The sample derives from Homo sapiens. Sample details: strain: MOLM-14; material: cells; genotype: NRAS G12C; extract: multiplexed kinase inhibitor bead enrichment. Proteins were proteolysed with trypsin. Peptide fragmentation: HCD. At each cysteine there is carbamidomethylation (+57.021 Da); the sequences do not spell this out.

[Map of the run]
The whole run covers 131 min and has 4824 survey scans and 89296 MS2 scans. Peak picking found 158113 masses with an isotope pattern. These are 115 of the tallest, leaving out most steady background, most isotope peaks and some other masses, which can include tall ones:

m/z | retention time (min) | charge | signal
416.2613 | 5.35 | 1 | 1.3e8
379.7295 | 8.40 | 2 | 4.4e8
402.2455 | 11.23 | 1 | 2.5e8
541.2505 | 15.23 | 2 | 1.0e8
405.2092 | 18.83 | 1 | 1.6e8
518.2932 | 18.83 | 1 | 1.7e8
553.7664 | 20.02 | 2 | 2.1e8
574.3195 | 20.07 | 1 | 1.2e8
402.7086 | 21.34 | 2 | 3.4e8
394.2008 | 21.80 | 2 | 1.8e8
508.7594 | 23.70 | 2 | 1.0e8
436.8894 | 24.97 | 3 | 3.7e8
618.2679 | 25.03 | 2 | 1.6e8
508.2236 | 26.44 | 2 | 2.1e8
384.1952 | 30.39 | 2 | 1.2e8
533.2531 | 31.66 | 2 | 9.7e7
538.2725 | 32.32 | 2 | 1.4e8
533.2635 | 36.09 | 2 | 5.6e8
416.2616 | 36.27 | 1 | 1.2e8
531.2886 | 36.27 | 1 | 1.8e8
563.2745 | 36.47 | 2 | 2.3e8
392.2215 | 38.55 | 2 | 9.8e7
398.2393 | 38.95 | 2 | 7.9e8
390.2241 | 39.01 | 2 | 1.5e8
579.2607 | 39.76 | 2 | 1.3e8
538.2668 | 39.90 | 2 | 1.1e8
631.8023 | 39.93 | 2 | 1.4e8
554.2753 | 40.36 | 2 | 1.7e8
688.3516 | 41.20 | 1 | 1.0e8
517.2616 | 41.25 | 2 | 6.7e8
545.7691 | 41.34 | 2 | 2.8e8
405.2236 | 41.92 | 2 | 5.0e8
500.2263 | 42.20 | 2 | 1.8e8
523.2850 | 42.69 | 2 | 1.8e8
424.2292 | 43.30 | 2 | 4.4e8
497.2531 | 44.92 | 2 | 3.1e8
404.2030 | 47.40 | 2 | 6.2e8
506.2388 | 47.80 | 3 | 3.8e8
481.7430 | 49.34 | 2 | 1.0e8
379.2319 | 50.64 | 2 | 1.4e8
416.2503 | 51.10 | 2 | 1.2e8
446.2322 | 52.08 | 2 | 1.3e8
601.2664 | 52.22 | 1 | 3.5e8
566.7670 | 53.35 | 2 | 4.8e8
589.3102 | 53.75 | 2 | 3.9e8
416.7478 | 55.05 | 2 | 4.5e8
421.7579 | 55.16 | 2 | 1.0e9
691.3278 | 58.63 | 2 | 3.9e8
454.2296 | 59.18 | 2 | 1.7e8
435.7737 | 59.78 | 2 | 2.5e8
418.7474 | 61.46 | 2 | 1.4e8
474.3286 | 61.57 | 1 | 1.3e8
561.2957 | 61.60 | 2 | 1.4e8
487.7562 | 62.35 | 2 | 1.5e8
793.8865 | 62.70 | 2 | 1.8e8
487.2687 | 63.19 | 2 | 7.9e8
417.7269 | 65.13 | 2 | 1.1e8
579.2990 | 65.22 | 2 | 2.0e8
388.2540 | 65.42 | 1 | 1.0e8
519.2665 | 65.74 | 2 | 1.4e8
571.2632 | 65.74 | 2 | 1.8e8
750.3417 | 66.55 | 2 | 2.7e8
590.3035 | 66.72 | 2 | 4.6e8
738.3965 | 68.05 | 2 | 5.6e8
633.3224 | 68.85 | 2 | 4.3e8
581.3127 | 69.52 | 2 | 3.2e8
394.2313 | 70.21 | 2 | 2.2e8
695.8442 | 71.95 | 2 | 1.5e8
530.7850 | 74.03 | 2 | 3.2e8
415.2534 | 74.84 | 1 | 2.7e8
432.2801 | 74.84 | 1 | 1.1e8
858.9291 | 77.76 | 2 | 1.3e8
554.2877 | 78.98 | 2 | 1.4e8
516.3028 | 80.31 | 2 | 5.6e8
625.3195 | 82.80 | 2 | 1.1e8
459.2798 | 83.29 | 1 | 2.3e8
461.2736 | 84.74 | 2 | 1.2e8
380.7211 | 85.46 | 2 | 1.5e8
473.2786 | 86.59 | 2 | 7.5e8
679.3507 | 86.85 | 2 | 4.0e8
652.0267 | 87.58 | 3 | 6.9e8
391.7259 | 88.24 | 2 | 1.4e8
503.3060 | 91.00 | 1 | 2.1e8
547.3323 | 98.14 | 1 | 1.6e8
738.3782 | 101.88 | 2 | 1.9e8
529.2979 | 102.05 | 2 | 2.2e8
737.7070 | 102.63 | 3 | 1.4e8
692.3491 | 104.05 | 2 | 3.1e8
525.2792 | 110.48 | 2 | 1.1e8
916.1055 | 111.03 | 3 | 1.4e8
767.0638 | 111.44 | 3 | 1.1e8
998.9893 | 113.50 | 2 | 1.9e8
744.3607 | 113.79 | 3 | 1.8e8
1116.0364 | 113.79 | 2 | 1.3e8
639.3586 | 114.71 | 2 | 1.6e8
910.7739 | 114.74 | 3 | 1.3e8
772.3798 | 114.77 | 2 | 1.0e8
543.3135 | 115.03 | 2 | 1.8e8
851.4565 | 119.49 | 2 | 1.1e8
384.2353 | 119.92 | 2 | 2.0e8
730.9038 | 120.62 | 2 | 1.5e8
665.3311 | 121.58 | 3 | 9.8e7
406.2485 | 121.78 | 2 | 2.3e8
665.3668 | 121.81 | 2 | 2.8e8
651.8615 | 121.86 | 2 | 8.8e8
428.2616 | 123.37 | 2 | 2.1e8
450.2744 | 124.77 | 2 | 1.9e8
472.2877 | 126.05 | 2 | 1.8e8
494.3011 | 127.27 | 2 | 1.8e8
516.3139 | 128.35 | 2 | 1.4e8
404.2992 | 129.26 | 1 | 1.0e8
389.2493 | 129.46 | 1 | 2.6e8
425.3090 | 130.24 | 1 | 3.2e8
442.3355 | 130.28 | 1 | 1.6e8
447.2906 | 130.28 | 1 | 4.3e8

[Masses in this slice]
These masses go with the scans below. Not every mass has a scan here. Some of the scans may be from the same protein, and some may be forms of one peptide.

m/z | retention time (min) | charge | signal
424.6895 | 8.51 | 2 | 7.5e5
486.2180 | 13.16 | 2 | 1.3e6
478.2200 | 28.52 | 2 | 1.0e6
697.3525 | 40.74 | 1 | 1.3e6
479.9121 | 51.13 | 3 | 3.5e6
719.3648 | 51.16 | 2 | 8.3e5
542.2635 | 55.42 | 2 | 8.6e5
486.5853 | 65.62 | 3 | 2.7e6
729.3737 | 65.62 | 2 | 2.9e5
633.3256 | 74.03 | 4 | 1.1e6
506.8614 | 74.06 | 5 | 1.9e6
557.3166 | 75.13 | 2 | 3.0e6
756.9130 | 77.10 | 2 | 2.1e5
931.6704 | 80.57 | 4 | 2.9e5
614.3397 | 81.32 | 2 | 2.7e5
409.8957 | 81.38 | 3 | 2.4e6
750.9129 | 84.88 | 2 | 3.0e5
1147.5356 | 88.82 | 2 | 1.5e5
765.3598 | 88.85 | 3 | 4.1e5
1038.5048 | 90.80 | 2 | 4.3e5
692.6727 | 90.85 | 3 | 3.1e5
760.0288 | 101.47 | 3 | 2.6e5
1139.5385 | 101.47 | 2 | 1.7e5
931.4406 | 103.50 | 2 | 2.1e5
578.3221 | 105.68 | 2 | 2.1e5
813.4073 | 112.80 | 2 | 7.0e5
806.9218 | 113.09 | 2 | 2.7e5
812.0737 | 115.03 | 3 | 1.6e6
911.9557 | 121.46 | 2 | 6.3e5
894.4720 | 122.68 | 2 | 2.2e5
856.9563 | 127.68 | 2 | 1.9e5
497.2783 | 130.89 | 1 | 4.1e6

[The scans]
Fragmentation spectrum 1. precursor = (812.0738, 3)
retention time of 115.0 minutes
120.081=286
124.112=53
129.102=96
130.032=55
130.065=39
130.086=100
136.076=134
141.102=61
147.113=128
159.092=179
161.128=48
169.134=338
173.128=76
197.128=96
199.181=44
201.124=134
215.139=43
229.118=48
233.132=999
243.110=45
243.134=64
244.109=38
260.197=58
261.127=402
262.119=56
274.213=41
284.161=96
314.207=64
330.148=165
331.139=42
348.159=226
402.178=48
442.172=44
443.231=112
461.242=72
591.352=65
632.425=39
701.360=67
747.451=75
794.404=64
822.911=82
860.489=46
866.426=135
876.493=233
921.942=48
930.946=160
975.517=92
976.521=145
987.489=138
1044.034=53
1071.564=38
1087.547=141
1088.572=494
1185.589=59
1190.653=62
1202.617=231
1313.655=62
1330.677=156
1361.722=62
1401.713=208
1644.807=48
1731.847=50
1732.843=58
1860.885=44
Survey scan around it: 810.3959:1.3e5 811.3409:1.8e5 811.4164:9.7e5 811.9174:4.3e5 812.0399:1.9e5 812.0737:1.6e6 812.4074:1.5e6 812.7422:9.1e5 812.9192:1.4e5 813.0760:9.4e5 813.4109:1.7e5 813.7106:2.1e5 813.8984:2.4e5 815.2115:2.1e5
Fragment ions:
120.081  F immonium
129.102  y1-H2O
130.086  y1-NH3
147.113  y1
159.092  W immonium
173.128  IS-CO internal
197.128  b2-CH4SO
201.124  IS internal
215.139  IE-CO internal
233.132  a2
243.110  QN internal
243.134  IE internal
244.109  GW internal
260.197  y2
261.127  b2
284.161  b3-CH4SO
314.207  ISL internal
330.148  b3-H2O
331.139  SGW internal
348.159  b3
402.178  SGWA internal
443.231  b4-H2O
461.242  b4
591.352  y5
701.360  y12²⁺
747.451  y6
794.404  y13²⁺
822.911  y14²⁺
866.426  y15²⁺
876.493  y7
921.942  y16-H2O²⁺
930.946  y16²⁺
987.489  y17²⁺
1044.034  y18²⁺
1087.547  y19²⁺
1088.572  y9
1185.589  y10-NH3
1202.617  y10
1313.655  y11-NH3
1330.677  y11
1401.713  y12
1644.807  y14
1731.847  y15
1732.843  y15 isotope
1860.885  y16
Plausible peptides:
  M[+15.9949]ISLIESGWAQNPDERPSFLK 99%
Source protein: Receptor-interacting serine/threonine-protein kinase 2 (RIPK2, O43353)

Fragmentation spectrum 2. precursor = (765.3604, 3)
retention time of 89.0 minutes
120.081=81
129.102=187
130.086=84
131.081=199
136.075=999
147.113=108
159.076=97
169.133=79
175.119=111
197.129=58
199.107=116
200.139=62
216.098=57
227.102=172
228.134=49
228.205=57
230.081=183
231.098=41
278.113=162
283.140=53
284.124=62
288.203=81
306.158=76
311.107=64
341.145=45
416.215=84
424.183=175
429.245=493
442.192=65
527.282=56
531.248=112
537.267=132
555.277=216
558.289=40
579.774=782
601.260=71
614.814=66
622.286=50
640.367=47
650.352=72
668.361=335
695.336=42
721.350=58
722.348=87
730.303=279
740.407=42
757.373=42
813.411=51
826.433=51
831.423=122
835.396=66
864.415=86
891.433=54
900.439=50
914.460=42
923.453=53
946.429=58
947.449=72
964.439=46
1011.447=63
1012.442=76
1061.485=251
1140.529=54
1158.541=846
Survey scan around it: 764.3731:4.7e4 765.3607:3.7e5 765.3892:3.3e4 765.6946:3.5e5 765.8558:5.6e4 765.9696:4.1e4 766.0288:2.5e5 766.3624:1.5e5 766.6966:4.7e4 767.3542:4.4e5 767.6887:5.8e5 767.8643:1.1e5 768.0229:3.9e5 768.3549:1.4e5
Fragment ions:
129.102  y1-H2O
130.086  y1-NH3
131.081  a2
136.075  Y immonium
147.113  y1
159.076  b2
199.107  PE-CO internal
216.098  GGT internal
227.102  PE internal
228.134  a3
278.113  NY internal
283.140  PGQ internal
284.124  PEG internal
311.107  YM[+15.9949] internal
341.145  PEN internal
424.183  b5-H2O
429.245  y4
442.192  b5
531.248  y9²⁺
555.277  PEGGTI internal
558.289  y5
579.774  y10²⁺
601.260  PPENY internal
695.336  b8-H2O
721.350  y6
730.303  PPENYE internal
826.433  b9
835.396  y7
946.429  y8-H2O
964.439  y8
1061.485  y9
1140.529  y10-H2O
1158.541  y10
Plausible peptides:
  SAPEGGTIIYM[+15.9949]PPENYEPGQK 99%
Source protein: Receptor-interacting serine/threonine-protein kinase 2 (RIPK2, O43353)

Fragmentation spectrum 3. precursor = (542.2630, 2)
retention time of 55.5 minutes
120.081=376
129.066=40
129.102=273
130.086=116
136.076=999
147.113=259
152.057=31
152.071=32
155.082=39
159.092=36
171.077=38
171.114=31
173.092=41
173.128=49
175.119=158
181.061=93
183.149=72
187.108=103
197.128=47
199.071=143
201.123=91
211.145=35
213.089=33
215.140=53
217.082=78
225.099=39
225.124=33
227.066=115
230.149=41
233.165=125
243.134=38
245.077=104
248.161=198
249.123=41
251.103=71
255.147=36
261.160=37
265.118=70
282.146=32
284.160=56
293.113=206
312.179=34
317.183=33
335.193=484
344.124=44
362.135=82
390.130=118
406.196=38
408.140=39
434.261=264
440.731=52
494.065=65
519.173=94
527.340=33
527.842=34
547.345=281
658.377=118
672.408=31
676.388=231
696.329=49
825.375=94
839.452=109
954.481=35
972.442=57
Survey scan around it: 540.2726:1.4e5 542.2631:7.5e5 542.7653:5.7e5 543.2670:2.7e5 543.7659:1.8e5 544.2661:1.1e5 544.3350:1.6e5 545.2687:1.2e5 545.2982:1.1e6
Fragment ions:
129.102  y1-H2O
130.086  y1-NH3
136.076  Y immonium
147.113  y1
187.108  VS internal
215.140  EL-CO internal
217.082  a2
225.124  EL-H2O internal
227.066  b2-H2O
230.149  y2-H2O
243.134  EL internal
245.077  b2
248.161  y2
265.118  YE-CO internal
293.113  YE internal
317.183  y3-H2O
335.193  y3
390.130  b3-H2O
406.196  YEL internal
408.140  b3
434.261  y4
519.173  b4-H2O
547.345  y5
658.377  y6-H2O
676.388  y6
839.452  y7
954.481  y8
Plausible peptides:
  EDYELVSTK 99%
Source protein: Receptor-interacting serine/threonine-protein kinase 2 (RIPK2, O43353)

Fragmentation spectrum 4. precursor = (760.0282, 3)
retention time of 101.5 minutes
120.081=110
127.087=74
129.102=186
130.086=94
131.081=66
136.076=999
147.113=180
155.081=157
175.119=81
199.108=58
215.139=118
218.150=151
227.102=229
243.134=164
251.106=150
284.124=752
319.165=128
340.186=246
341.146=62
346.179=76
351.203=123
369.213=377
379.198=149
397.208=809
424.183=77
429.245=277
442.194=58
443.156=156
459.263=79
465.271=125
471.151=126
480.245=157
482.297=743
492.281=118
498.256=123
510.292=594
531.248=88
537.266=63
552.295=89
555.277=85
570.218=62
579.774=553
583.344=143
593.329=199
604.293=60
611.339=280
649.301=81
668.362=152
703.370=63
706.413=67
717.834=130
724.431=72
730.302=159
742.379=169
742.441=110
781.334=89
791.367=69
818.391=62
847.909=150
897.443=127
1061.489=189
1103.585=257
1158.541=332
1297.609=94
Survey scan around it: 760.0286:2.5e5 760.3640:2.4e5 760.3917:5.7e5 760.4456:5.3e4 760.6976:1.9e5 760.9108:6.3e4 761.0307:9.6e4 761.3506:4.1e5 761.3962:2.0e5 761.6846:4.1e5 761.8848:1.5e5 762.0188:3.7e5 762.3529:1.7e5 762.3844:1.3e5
Against scan 2, the neutral mass is about 16.00 Da lighter. Shared peaks include scan 2's b5, y1, y4, y9, y9²⁺, y10 and y10²⁺.
Fragment ions:
129.102  y1-H2O
130.086  y1-NH3
131.081  a2
136.076  Y immonium
147.113  y1
284.124  PEG internal
341.146  PEN internal
424.183  b5-H2O
429.245  y4
442.194  b5
531.248  y9²⁺
555.277  PEGGTI internal
579.774  y10²⁺
730.302  PPENYE internal
1061.489  y9
1158.541  y10
Plausible peptides:
  SAPEGGTIIYMPPENYEPGQK 90%
Source protein: Receptor-interacting serine/threonine-protein kinase 2 (RIPK2, O43353)

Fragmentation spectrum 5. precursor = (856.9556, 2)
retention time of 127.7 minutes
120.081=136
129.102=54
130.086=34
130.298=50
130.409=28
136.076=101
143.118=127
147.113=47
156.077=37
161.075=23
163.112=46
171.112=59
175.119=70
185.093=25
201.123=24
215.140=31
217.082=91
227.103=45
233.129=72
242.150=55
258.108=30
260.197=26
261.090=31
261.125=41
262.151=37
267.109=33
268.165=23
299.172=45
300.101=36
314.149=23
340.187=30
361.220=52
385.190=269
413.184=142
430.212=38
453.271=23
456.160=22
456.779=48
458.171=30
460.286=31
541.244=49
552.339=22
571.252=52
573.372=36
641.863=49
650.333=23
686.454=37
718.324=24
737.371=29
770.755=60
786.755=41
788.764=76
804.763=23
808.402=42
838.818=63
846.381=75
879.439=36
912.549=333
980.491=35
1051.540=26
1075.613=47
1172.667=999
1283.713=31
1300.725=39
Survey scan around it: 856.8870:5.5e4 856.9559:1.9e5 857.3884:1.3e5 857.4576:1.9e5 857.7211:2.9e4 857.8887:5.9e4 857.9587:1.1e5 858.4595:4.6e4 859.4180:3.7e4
Fragment ions:
136.076  Y immonium
143.118  GL-CO internal
171.112  GL internal
175.119  y1
227.103  PE internal
233.129  PY-CO internal
242.150  LQ internal
261.125  PY internal
262.151  y2
299.172  GLQ internal
300.101  b3
340.187  PEI internal
361.220  y3
385.190  a4
413.184  b4
430.212  MGLQ internal
453.271  PEIL internal
456.779  y8²⁺
460.286  y4
541.244  b5
552.339  PEILV internal
573.372  y5
641.863  y11-H2O²⁺
686.454  y6
912.549  y8
1075.613  y9
1172.667  y10
1300.725  y11
Plausible peptides:
  [-17.0265]-QMGLQPYPEILVVSR 99%
Source protein: Receptor-interacting serine/threonine-protein kinase 2 (RIPK2, O43353)

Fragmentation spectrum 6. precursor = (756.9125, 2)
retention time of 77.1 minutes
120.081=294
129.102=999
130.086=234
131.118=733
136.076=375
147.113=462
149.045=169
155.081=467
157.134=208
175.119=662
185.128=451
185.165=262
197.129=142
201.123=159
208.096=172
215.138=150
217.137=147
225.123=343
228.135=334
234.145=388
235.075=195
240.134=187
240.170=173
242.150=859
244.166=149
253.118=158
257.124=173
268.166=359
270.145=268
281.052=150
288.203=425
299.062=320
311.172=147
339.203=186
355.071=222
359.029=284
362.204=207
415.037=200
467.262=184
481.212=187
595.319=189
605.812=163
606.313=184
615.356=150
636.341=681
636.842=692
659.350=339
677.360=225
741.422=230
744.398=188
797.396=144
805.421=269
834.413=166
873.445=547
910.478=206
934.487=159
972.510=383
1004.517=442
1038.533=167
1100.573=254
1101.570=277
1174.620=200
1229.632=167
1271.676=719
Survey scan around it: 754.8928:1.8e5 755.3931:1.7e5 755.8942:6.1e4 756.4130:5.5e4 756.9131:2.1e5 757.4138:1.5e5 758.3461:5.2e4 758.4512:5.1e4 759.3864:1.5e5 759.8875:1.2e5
Fragment ions:
129.102  y1-H2O
130.086  y1-NH3
147.113  y1
225.123  b2-NH3
234.145  y2
242.150  b2
268.166  PGI internal
339.203  b3
362.204  y3
467.262  PGIAQ internal
595.319  PGIAQQ internal
636.341  y11²⁺
636.842  y11²⁺ isotope
659.350  y5-H2O
677.360  y5
805.421  y6
1004.517  y8
1038.533  b9
1100.573  y9-NH3
1101.570  y9-NH3 isotope
1174.620  y10
1271.676  y11
Plausible peptides:
  LQPGIAQQW[+15.9949]IQSK 90%
Source protein: Receptor-interacting serine/threonine-protein kinase 2 (RIPK2, O43353)

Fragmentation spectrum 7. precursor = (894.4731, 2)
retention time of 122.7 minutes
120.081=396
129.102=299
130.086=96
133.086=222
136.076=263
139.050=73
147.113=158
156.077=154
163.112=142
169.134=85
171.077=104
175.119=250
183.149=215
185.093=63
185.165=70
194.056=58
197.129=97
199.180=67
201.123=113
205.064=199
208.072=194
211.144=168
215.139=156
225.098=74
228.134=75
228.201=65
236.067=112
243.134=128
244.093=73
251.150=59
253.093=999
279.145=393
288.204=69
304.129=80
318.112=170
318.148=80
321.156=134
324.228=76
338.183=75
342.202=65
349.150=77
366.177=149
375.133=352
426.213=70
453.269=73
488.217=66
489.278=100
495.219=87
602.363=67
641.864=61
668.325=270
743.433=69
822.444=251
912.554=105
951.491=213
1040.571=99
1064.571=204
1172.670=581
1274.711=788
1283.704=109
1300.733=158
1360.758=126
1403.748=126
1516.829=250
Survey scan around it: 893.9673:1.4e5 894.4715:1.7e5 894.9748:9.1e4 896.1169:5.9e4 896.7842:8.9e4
Compared with scan 5, this peptide measures about 75.04 Da heavier. The peaks in common include that scan's y1, y8, y10 and y11. Moved by the same mass: scan 5's b3 to 375.133, b4 to 488.217.
Fragment ions:
136.076  Y immonium
171.077  b1
175.119  y1
318.112  b2
318.148  M[+15.9949]GL internal
375.133  b3
453.269  PEIL internal
488.217  b4
641.864  y11-H2O²⁺
912.554  y8
1172.670  y10
1283.704  y11-NH3
1300.733  y11
Plausible peptides:
  [+42.0106]-QM[+15.9949]GLQPYPEILVVSR 90%
Source protein: Receptor-interacting serine/threonine-protein kinase 2 (RIPK2, O43353)

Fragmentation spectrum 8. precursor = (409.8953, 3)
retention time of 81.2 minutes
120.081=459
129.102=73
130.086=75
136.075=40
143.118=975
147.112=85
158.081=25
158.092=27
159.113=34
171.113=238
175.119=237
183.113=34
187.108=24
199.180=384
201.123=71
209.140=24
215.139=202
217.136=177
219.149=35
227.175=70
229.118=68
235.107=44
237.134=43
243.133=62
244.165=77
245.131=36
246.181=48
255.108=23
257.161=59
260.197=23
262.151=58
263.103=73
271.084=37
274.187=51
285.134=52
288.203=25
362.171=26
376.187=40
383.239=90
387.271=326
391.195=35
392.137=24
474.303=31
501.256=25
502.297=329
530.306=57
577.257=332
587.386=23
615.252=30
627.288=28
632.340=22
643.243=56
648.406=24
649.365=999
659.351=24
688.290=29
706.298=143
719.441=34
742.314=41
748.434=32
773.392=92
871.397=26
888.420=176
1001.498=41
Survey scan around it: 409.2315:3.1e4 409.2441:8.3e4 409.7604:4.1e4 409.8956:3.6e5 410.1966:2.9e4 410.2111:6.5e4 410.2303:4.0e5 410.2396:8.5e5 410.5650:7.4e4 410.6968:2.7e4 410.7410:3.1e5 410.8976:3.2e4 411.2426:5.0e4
Fragment ions:
120.081  F immonium
129.102  y1-H2O
130.086  y1-NH3
147.112  y1
199.180  a2
227.175  b2
246.181  y2
383.239  y3
501.256  y8²⁺
530.306  y4
659.351  y5
773.392  y6
871.397  y7-NH3
888.420  y7
1001.498  y8
Plausible peptides:
  ILLDNEFHVK 99%
Source protein: Receptor-interacting serine/threonine-protein kinase 2 (RIPK2, O43353)

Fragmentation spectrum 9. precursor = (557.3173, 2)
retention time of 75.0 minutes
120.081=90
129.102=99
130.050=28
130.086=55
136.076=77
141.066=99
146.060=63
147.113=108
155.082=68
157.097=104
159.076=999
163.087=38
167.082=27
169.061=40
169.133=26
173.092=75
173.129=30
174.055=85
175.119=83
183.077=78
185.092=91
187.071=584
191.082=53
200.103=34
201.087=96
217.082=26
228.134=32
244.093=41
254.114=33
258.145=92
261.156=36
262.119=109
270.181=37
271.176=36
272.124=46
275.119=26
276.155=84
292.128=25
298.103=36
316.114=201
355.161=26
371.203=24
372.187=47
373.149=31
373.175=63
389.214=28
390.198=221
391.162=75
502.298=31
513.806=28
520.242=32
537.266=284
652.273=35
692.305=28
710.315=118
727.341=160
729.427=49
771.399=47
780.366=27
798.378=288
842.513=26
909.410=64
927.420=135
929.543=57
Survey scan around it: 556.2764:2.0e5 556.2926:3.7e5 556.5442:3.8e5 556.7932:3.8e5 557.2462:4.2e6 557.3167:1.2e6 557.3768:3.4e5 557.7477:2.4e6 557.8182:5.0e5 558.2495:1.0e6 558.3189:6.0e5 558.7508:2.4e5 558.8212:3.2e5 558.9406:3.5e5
Fragment ions:
129.102  y1-H2O
130.086  y1-NH3
147.113  y1
157.097  a2
167.082  b2-H2O
185.092  b2
254.114  b3-H2O
261.156  y2
272.124  b3
371.203  y3-H2O
372.187  y3-NH3
389.214  y3
502.298  y4
513.806  y9²⁺
729.427  y6
842.513  y7
929.543  y8
Plausible peptides:
  SPSLNLLQNK 90%
Source protein: Receptor-interacting serine/threonine-protein kinase 2 (RIPK2, O43353)

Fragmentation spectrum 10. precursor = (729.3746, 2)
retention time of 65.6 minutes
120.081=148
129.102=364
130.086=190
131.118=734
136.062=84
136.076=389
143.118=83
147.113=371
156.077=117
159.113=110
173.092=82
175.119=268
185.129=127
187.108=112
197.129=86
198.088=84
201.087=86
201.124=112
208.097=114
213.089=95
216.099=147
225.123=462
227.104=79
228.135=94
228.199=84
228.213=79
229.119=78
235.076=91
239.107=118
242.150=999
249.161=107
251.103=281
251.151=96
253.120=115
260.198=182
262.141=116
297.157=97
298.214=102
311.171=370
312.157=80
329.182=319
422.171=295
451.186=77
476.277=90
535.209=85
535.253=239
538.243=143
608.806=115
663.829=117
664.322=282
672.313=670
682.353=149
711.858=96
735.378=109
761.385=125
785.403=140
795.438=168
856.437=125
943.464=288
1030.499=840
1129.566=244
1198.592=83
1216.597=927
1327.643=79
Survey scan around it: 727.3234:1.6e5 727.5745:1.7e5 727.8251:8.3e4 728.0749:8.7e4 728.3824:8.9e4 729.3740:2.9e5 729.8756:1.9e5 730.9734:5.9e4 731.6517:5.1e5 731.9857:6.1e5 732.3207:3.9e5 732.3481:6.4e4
Fragment ions:
129.102  y1-H2O
130.086  y1-NH3
147.113  y1
159.113  SV-CO internal
185.129  AI internal
187.108  SV internal
198.088  QS-H2O internal
216.099  QS internal
225.123  b2-NH3
242.150  b2
251.151  IH internal
262.141  y2
311.171  b3-H2O
312.157  b3-NH3
329.182  b3
422.171  y3
535.253  y4
608.806  y11²⁺
663.829  y12-H2O²⁺
664.322  y12-NH3²⁺
672.313  y5
785.403  y6
856.437  y7
943.464  y8
1030.499  y9
1129.566  y10
1198.592  y11-H2O
1216.597  y11
1327.643  y12-NH3
Plausible peptides:
  LQSVSSAIHLCDK 99%
Source protein: Receptor-interacting serine/threonine-protein kinase 2 (RIPK2, O43353)

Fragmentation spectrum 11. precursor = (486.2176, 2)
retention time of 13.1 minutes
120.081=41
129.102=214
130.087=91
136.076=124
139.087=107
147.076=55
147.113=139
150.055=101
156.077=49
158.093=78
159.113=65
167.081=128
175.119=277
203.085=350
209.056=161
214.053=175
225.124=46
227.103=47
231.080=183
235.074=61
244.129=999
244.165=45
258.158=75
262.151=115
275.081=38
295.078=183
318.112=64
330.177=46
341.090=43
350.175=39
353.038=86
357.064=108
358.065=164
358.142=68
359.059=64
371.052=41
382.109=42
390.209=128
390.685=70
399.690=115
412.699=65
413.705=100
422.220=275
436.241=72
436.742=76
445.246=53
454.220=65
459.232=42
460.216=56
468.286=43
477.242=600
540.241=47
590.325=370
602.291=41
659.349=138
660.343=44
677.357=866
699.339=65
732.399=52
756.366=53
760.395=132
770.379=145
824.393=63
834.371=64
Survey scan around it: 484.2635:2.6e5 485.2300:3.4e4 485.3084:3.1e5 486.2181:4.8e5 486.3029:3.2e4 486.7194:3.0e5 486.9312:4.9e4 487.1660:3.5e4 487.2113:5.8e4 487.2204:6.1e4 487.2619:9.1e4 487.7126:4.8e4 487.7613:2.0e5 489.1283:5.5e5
Fragment ions:
158.093  y1-NH3
175.119  y1
231.080  b2-CH4SO
262.151  y2
295.078  b2
318.112  b3-CH4SO
330.177  y6-H2O²⁺
382.109  b3
390.209  y3
412.699  y7²⁺
454.220  parent-CH4SO²⁺
459.232  y4-H2O
460.216  y4-NH3
477.242  y4
590.325  y5
659.349  y6-H2O
677.357  y6
760.395  y7-CH4SO
824.393  y7
Plausible peptides:
  M[+15.9949]M[+15.9949]SLSQSR 99%
Source protein: Receptor-interacting serine/threonine-protein kinase 2 (RIPK2, O43353)
Probably mixed in: CGGPGDASPR, charge 2, m/z 487.21; its peaks: b3 275.081, y6 602.291, y7 699.339, y8 756.366

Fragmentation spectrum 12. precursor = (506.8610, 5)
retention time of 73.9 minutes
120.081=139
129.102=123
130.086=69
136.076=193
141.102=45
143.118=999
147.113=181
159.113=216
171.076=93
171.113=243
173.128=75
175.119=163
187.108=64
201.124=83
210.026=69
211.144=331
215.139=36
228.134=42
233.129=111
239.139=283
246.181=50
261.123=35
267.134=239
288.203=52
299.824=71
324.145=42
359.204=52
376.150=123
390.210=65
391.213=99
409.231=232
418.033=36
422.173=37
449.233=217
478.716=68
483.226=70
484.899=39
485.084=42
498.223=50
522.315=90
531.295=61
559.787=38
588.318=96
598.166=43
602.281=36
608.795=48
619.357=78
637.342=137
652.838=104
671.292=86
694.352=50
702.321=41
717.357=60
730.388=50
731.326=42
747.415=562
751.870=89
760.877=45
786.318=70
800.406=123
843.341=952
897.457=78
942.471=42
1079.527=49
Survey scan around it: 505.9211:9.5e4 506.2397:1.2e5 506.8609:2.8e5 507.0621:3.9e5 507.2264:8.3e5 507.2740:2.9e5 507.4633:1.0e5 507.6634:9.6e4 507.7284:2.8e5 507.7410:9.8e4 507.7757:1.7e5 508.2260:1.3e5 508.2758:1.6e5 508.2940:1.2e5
Fragment ions:
136.076  Y immonium
159.113  a2
175.119  y1
187.108  b2
299.824  y7³⁺
376.150  PYD internal
409.231  y3
449.233  y7²⁺
522.315  y4
531.295  b10²⁺
588.318  b11²⁺
637.342  y5
652.838  b12²⁺
717.357  b13²⁺
751.870  b14-H2O²⁺
760.877  b14²⁺
800.406  y6
897.457  y7
Plausible peptides:
  SVSQGHRPVINEESLPYDIPHR 99%
Source protein: Receptor-interacting serine/threonine-protein kinase 2 (RIPK2, O43353)

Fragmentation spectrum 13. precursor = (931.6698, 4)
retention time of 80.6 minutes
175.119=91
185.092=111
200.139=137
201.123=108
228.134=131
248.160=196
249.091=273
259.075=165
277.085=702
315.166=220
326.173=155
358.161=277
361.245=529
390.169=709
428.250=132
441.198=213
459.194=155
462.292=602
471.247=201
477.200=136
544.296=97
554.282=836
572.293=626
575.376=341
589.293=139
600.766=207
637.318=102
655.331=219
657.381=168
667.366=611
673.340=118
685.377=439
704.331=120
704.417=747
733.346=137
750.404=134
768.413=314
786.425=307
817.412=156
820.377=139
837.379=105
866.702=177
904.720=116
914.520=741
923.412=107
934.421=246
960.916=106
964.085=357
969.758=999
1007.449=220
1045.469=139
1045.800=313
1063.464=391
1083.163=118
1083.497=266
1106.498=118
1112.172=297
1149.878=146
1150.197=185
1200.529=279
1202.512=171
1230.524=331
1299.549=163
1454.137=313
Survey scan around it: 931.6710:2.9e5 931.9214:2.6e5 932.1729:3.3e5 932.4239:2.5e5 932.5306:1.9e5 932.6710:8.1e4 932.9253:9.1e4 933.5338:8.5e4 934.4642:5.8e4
Fragment ions:
175.119  y1
249.091  a2
259.075  b2-H2O
277.085  b2
315.166  SLN internal
326.173  b3-CH4SO
390.169  b3
428.250  LSLN internal
459.194  b4-H2O
477.200  b4
589.293  y5
600.766  y11²⁺
704.331  b6
733.346  y7
817.412  b7
820.377  y8
934.421  y9
969.758  y27³⁺
1007.449  y28³⁺
1045.469  y29³⁺
1045.800  b29³⁺
1063.464  y10
1083.163  y30³⁺
1083.497  y30³⁺ isotope
1112.172  y31³⁺
1149.878  y32³⁺
1200.529  y11
1230.524  y23²⁺
1454.137  y27²⁺
Plausible peptides:
  M[+15.9949]ELSLNIPVNHGPQEESCGSSQLHENSGSPETSR 90%
Source protein: Receptor-interacting serine/threonine-protein kinase 2 (RIPK2, O43353)

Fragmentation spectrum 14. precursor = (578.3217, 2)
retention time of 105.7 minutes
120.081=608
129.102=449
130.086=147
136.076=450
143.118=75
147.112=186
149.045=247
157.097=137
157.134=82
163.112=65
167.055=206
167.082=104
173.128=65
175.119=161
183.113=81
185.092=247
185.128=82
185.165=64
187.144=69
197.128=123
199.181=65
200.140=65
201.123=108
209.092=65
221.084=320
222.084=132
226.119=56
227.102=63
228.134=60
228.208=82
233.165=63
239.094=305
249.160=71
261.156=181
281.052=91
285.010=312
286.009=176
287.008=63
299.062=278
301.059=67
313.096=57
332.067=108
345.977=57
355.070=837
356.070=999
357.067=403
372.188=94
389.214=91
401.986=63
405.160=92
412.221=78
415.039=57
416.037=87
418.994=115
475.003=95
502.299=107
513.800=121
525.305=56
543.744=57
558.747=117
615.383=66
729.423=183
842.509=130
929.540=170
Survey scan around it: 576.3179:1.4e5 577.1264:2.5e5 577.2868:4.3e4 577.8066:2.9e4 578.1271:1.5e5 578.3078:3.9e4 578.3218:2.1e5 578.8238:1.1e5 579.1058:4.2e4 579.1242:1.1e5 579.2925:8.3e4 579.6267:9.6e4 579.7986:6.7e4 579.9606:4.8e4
Relative to scan 9, the neutral mass is about 42.01 Da heavier. Shared peaks include that scan's y1, y2, y3, y4, y6, y7, y8 and y9²⁺. Shifted by that mass: scan 9's b2 to 227.102.
Fragment ions:
129.102  y1-H2O
130.086  y1-NH3
147.112  y1
209.092  b2-H2O
227.102  b2
261.156  y2
372.188  y3-NH3
389.214  y3
502.299  y4
513.800  y9²⁺
615.383  y5
729.423  y6
842.509  y7
929.540  y8
Plausible peptides:
  [+42.0106]-SPSLNLLQNK 90%
Source protein: Receptor-interacting serine/threonine-protein kinase 2 (RIPK2, O43353)

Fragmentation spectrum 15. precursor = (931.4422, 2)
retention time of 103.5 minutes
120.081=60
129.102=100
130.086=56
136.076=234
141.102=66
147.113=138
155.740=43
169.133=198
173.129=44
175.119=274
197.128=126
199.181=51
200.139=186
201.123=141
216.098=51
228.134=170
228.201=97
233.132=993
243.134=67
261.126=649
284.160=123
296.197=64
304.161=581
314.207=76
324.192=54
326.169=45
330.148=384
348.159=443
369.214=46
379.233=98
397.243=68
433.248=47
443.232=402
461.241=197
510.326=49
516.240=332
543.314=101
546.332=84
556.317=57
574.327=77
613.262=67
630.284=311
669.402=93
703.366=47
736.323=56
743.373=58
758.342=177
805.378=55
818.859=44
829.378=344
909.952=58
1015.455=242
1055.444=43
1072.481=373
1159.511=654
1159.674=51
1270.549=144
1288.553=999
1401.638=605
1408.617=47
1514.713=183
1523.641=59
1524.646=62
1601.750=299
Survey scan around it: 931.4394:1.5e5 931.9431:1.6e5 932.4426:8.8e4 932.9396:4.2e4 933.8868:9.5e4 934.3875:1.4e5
Relative to scan 1, the neutral mass is about 572.33 Da lighter. Shared peaks include scan 1's b2, b3 and b4. Shifted by that mass: that scan's y6 to 175.119 (y1 here), y7 to 304.161 (y2 here), y9 to 516.240 (y4 here), y10 to 630.284 (y5 here), y11 to 758.342 (y6 here).
Fragment ions:
173.129  IS-CO internal
175.119  y1
197.128  b2-CH4SO
201.123  IS internal
233.132  a2
243.134  IE internal
261.126  b2
284.160  b3-CH4SO
296.197  ISL-H2O internal
304.161  y2
314.207  ISL internal
330.148  b3-H2O
348.159  b3
397.243  b4-CH4SO
433.248  a4
443.232  b4-H2O
461.241  b4
510.326  b5-CH4SO
516.240  y4
546.332  a5
556.317  b5-H2O
574.327  b5
613.262  y5-NH3
630.284  y5
703.366  b6
758.342  y6
829.378  y7
1015.455  y8
1055.444  y9-NH3
1072.481  y9
1159.511  y10
1270.549  y11-H2O
1288.553  y11
1401.638  y12
1514.713  y13
1601.750  y14
Plausible peptides:
  M[+15.9949]ISLIESGWAQNPDER 99%
Source protein: Receptor-interacting serine/threonine-protein kinase 2 (RIPK2, O43353)

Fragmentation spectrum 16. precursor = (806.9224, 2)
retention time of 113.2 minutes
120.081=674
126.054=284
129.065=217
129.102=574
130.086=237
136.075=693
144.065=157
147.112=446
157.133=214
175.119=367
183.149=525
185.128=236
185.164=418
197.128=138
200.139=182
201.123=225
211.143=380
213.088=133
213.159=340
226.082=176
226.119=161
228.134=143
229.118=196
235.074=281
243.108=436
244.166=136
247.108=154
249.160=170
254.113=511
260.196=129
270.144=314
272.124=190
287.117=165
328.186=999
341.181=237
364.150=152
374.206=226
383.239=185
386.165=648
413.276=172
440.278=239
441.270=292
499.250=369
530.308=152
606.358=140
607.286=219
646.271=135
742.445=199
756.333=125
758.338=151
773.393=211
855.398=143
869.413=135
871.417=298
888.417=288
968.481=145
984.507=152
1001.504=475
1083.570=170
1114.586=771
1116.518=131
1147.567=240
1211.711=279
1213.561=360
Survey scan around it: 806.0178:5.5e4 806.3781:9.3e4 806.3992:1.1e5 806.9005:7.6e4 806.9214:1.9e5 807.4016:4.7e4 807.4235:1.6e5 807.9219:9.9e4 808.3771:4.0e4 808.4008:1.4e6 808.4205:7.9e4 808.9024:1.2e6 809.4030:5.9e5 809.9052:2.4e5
Against scan 8, this peptide measures about 385.17 Da heavier. Shared peaks include scan 8's y1, y3, y4, y6, y7 and y8.
Fragment ions:
120.081  F immonium
129.102  y1-H2O
130.086  y1-NH3
144.065  b1
147.112  y1
254.113  b2-H2O
272.124  b2
383.239  y3
386.165  b3
499.250  b4
530.308  y4
773.393  y6
888.417  y7
1001.504  y8
1114.586  y9
1213.561  b10-NH3
Plausible peptides:
  [+42.0106]-TQNILLDNEFHVK 90%
Source protein: Receptor-interacting serine/threonine-protein kinase 2 (RIPK2, O43353)

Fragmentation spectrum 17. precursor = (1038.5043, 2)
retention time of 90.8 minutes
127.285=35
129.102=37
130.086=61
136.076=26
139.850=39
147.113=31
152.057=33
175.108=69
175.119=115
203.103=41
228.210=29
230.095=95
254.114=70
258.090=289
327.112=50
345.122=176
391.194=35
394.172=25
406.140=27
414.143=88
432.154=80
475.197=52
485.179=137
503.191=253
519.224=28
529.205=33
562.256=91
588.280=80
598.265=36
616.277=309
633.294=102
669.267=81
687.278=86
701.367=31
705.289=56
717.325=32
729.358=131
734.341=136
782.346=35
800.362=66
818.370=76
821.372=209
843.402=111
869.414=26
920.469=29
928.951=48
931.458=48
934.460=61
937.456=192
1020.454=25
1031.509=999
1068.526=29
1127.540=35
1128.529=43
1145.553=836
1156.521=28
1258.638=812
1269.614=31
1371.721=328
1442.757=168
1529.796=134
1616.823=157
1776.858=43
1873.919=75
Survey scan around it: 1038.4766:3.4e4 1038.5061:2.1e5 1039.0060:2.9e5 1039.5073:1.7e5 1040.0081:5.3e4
Fragment ions:
175.108  a2
175.119  y1
203.103  b2
230.095  PC-CO internal
258.090  PC internal
327.112  PCS-H2O internal
345.122  PCS internal
391.194  y3
406.140  CSSA internal
432.154  PCSS internal
503.191  PCSSA internal
529.205  b5-H2O
562.256  y5
616.277  PCSSAI internal
633.294  y6
687.278  b7-H2O
705.289  b7
734.341  y7
800.362  b8-H2O
818.370  b8
821.372  y8
928.951  y18-NH3²⁺
931.458  b9
934.460  y9
937.456  y18²⁺
1031.509  y10
1127.540  y11-H2O
1128.529  y11-NH3
1145.553  y11
1258.638  y12
1371.721  y13
1442.757  y14
1529.796  y15
1616.823  y16
1776.858  y17
1873.919  y18
Plausible peptides:
  TTPCSSAIINPLSTAGNSER 99%
Source protein: Receptor-interacting serine/threonine-protein kinase 2 (RIPK2, O43353)

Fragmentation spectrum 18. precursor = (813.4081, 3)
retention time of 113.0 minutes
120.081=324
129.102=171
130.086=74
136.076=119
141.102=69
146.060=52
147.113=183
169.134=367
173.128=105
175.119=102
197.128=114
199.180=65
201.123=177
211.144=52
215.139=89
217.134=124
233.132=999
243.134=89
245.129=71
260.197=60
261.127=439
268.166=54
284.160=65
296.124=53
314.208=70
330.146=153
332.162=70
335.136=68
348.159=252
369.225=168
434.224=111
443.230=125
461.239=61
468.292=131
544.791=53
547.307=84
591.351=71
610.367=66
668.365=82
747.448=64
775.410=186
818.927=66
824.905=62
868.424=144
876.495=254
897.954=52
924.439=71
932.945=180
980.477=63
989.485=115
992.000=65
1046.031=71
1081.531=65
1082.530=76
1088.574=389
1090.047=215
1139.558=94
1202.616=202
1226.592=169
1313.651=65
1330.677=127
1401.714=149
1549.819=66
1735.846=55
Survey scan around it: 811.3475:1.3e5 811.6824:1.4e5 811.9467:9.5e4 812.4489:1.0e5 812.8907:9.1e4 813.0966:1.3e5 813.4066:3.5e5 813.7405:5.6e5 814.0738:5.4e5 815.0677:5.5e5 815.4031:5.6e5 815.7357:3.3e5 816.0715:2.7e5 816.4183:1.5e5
Relative to scan 1, this peptide measures about 4.00 Da heavier. The peaks in common include that scan's y2, y5, y6, y7, y9, y10, y11 and y12. Moved by the same mass, divided by the ion's charge: that scan's y14²⁺ to 824.905, y15 to 1735.846, y15²⁺ to 868.424, y16²⁺ to 932.945, y17²⁺ to 989.485.
Fragment ions:
120.081  F immonium
129.102  y1-H2O
130.086  y1-NH3
147.113  y1
173.128  IS-CO internal
197.128  b2-CH4SO
201.123  IS internal
215.139  IE-CO internal
233.132  a2
243.134  IE internal
260.197  y2
261.127  b2
284.160  b3-CH4SO
314.208  ISL internal
330.146  b3-H2O
332.162  PSF internal
335.136  SGW[+3.9949] internal
348.159  b3
443.230  b4-H2O
461.239  b4
544.791  y9²⁺
591.351  y5
747.448  y6
824.905  y14²⁺
868.424  y15²⁺
876.495  y7
924.439  b16²⁺
932.945  y16²⁺
980.477  y17-H2O²⁺
989.485  y17²⁺
1046.031  y18²⁺
1088.574  y9
1202.616  y10
1313.651  y11-NH3
1330.677  y11
1401.714  y12
1735.846  y15
Plausible peptides:
  M[+15.9949]ISLIESGW[+3.9949]AQNPDERPSFLK 85%
Source protein: Receptor-interacting serine/threonine-protein kinase 2 (RIPK2, O43353)

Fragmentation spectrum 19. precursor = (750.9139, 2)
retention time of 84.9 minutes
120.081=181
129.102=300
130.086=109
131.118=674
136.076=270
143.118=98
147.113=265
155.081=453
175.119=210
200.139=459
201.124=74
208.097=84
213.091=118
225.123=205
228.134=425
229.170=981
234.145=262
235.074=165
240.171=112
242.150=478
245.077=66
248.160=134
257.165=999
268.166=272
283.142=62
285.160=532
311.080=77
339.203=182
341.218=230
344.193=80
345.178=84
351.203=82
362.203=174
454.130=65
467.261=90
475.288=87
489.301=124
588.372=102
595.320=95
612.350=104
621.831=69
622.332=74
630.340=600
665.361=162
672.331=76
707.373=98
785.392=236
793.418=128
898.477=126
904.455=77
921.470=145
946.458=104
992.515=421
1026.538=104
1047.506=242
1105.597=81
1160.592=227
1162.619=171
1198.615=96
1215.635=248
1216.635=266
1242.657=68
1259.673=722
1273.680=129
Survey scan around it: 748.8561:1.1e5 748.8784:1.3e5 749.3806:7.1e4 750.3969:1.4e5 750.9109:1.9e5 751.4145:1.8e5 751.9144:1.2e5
Relative to scan 6, the neutral mass is about 12.00 Da lighter. The peaks in common include that scan's b2, b3, y1, y2 and y3. Shifted by that mass: scan 6's b9 to 1026.538, y5 to 665.361, y6 to 793.418, y8 to 992.515, y10 to 1162.619.
Fragment ions:
129.102  y1-H2O
130.086  y1-NH3
147.113  y1
225.123  b2-NH3
234.145  y2
242.150  b2
268.166  PGI internal
283.142  QPG internal
339.203  b3
344.193  y3-H2O
345.178  y3-NH3
362.203  y3
467.261  PGIAQ internal
475.288  y4
595.320  PGIAQQ internal
621.831  y11-NH3²⁺
622.332  y11-NH3²⁺ isotope
630.340  y11²⁺
665.361  y5
793.418  y6
904.455  y7-NH3
921.470  y7
992.515  y8
1026.538  b9
1105.597  y9
1162.619  y10
1242.657  y11-NH3
1259.673  y11
Plausible peptides:
  LQPGIAQQW[+3.9949]IQSK 90%
Source protein: Receptor-interacting serine/threonine-protein kinase 2 (RIPK2, O43353)

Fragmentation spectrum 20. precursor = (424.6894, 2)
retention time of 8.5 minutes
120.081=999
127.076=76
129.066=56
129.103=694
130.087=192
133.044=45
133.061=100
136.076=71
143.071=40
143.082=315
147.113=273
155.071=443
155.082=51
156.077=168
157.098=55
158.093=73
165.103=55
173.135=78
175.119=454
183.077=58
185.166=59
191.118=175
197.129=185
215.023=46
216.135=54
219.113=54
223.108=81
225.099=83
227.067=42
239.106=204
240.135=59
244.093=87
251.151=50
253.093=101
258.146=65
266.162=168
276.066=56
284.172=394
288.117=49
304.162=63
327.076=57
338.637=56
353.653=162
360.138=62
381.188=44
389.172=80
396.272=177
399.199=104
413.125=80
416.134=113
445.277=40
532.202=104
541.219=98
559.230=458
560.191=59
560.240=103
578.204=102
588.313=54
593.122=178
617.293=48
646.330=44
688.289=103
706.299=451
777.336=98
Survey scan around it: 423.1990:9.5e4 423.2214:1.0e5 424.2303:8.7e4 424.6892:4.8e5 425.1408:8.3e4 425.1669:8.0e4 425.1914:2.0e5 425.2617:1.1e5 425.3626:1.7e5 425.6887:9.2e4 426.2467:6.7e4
Fragment ions:
120.081  F immonium
129.103  y1-H2O
130.087  y1-NH3
133.044  C(cam) immonium
143.082  b2
147.113  y1
191.118  AF-CO internal
219.113  AF internal
225.099  DH-CO internal
253.093  DH internal
266.162  y2-H2O
276.066  CD internal
284.172  y2
353.653  y5²⁺
381.188  y3-H2O
389.172  y6²⁺
399.199  y3
413.125  CDH internal
541.219  y4-H2O
559.230  y4
560.191  FCDH internal
688.289  y5-H2O
706.299  y5
777.336  y6
Plausible peptides:
  AAFCDHK 99%
Source protein: Receptor-interacting serine/threonine-protein kinase 2 (RIPK2, O43353)

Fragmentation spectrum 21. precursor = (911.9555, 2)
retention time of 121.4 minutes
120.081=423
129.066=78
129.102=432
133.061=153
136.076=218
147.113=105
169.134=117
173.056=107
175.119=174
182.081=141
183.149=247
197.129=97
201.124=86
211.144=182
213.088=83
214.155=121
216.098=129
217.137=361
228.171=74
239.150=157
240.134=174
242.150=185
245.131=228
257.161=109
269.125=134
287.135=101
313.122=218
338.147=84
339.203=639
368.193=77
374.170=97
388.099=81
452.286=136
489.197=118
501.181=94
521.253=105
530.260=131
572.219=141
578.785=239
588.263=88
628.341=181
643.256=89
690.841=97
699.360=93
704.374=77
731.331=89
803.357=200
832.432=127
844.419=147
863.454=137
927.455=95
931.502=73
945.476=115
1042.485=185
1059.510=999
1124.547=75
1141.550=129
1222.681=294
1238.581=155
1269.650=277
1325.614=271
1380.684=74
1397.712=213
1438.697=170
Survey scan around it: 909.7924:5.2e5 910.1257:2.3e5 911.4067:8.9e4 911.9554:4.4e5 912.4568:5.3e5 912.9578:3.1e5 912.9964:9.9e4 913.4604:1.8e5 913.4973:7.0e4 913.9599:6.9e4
Fragment ions:
120.081  F immonium
136.076  Y immonium
182.081  y1
239.150  b2-H2O
240.134  b2-NH3
257.161  b2
313.122  y2
339.203  PLQ internal
374.170  PFE internal
452.286  PLQI internal
489.197  PFED internal
521.253  b9-H2O²⁺
530.260  b9²⁺
578.785  b10²⁺
588.263  PFEDV internal
690.841  b12-NH3²⁺
699.360  b12²⁺
844.419  b7
927.455  b8-H2O
945.476  b8
1042.485  b9-NH3
1059.510  b9
1269.650  b11
1380.684  b12-NH3
1397.712  b12
Plausible peptides:
  KQPFEDVTNPLQIMY 99%
Source protein: Receptor-interacting serine/threonine-protein kinase 2 (RIPK2, O43353)

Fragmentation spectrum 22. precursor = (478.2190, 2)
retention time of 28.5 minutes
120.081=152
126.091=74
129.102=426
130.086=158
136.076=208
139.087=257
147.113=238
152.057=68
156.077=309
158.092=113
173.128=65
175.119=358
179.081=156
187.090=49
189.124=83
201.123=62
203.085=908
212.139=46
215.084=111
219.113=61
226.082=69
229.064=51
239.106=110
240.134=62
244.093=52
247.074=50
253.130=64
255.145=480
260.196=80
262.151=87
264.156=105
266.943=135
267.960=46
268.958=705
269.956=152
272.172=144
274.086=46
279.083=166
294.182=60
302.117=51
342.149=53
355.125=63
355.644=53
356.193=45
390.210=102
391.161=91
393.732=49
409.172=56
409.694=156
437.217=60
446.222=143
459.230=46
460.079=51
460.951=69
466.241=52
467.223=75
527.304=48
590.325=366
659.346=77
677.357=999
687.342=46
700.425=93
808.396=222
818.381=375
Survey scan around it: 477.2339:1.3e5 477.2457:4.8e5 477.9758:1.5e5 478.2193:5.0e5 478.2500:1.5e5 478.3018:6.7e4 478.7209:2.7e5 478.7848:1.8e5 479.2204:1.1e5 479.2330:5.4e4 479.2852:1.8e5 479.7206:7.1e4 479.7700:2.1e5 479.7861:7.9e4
Relative to scan 11, the neutral mass is about 16.00 Da lighter. Shared peaks include that scan's y1, y2, y3, y5 and y6. Shifted by that mass: scan 11's b2 to 279.083, y7 to 808.396.
Fragment ions:
158.092  y1-NH3
175.119  y1
215.084  b2-CH4SO
262.151  y2
279.083  b2
302.117  b3-CH4SO
390.210  y3
446.222  parent-CH4SO²⁺
459.230  y4-H2O
590.325  y5
659.346  y6-H2O
677.357  y6
808.396  y7
Plausible peptides:
  M[+15.9949]MSLSQSR 95%
Source protein: Receptor-interacting serine/threonine-protein kinase 2 (RIPK2, O43353)

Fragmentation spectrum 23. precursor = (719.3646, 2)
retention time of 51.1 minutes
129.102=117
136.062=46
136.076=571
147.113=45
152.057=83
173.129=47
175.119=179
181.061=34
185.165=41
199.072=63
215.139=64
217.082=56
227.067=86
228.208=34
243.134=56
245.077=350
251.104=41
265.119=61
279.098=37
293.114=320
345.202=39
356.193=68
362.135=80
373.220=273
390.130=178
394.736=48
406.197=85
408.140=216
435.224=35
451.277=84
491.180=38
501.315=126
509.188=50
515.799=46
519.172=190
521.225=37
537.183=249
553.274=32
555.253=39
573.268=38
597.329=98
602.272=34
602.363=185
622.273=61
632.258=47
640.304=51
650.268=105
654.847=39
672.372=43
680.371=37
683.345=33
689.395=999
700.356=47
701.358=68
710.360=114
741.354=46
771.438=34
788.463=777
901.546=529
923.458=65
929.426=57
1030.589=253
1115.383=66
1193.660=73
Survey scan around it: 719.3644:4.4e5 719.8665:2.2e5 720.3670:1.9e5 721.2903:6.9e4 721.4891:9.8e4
Against scan 3, the neutral mass is about 354.20 Da heavier. Shared peaks include that scan's b2 and b3. Shifted by that mass: scan 3's y1 to 501.315 (y4 here), y2 to 602.363 (y5 here), y3 to 689.395 (y6 here), y4 to 788.463 (y7 here), y5 to 901.546 (y8 here).
Fragment ions:
136.076  Y immonium
175.119  y1
215.139  EL-CO internal
217.082  a2
227.067  b2-H2O
243.134  EL internal
245.077  b2
251.104  DY-CO internal
265.119  YE-CO internal
279.098  DY internal
293.114  YE internal
345.202  y6²⁺
356.193  y3-NH3
373.220  y3
390.130  b3-H2O
394.736  y7²⁺
406.197  YEL internal
408.140  b3
451.277  y8²⁺
501.315  y4
509.188  a4
515.799  y9²⁺
519.172  b4-H2O
521.225  DYEL internal
537.183  b4
573.268  b10-NH3²⁺
597.329  y10²⁺
602.363  y5
622.273  a5
632.258  b5-H2O
650.268  b5
654.847  y11²⁺
672.372  y6-NH3
689.395  y6
710.360  parent-H2O²⁺
771.438  y7-NH3
788.463  y7
901.546  y8
1030.589  y9
1193.660  y10
Plausible peptides:
  EDYELVSTKPTR 99%
Source protein: Receptor-interacting serine/threonine-protein kinase 2 (RIPK2, O43353)

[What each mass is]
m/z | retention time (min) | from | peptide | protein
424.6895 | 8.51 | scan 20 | AAFCDHK | RIPK2
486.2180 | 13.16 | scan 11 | M[+15.9949]M[+15.9949]SLSQSR | RIPK2
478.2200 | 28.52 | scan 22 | M[+15.9949]MSLSQSR | RIPK2
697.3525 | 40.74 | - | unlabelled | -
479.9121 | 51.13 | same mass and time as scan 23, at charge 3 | EDYELVSTKPTR | RIPK2
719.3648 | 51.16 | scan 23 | EDYELVSTKPTR | RIPK2
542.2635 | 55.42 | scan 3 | EDYELVSTK | RIPK2
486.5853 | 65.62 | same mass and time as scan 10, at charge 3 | LQSVSSAIHLCDK | RIPK2
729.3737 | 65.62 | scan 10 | LQSVSSAIHLCDK | RIPK2
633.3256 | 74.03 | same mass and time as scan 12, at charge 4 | SVSQGHRPVINEESLPYDIPHR | RIPK2
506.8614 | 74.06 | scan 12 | SVSQGHRPVINEESLPYDIPHR | RIPK2
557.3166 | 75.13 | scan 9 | SPSLNLLQNK | RIPK2
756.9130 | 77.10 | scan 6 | LQPGIAQQW[+15.9949]IQSK | RIPK2
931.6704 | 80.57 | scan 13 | M[+15.9949]ELSLNIPVNHGPQEESCGSSQLHENSGSPETSR | RIPK2
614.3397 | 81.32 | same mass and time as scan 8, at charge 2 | ILLDNEFHVK | RIPK2
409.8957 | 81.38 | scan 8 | ILLDNEFHVK | RIPK2
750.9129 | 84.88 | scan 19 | LQPGIAQQW[+3.9949]IQSK | RIPK2
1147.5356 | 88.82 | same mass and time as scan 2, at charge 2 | SAPEGGTIIYM[+15.9949]PPENYEPGQK | RIPK2
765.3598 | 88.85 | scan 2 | SAPEGGTIIYM[+15.9949]PPENYEPGQK | RIPK2
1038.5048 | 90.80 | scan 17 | TTPCSSAIINPLSTAGNSER | RIPK2
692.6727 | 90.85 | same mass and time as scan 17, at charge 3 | TTPCSSAIINPLSTAGNSER | RIPK2
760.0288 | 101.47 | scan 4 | SAPEGGTIIYMPPENYEPGQK | RIPK2
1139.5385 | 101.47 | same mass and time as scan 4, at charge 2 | SAPEGGTIIYMPPENYEPGQK | RIPK2
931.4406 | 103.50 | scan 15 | M[+15.9949]ISLIESGWAQNPDER | RIPK2
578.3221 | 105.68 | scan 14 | [+42.0106]-SPSLNLLQNK | RIPK2
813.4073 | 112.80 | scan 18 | M[+15.9949]ISLIESGW[+3.9949]AQNPDERPSFLK | RIPK2
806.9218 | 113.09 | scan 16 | [+42.0106]-TQNILLDNEFHVK | RIPK2
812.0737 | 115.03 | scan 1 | M[+15.9949]ISLIESGWAQNPDERPSFLK | RIPK2
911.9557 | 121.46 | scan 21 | KQPFEDVTNPLQIMY | RIPK2
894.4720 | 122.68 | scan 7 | [+42.0106]-QM[+15.9949]GLQPYPEILVVSR | RIPK2
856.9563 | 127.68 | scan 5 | [-17.0265]-QMGLQPYPEILVVSR | RIPK2
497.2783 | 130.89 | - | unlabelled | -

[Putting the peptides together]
- Scans 1, 2, 3, 4, 5, 6, 7, 8, 9, 10, 11, 12, 13, 14, 15, 16, 17, 18, 19, 20, 21, 22 and 23: 17 peptides of Receptor-interacting serine/threonine-protein kinase 2 (RIPK2, O43353). These scans cover residues 149-161, 172-179, 183-203, 226-262, 265-285, 314-326, 329-362, 404-443, 472-483 and 514-538 of its 540 residues.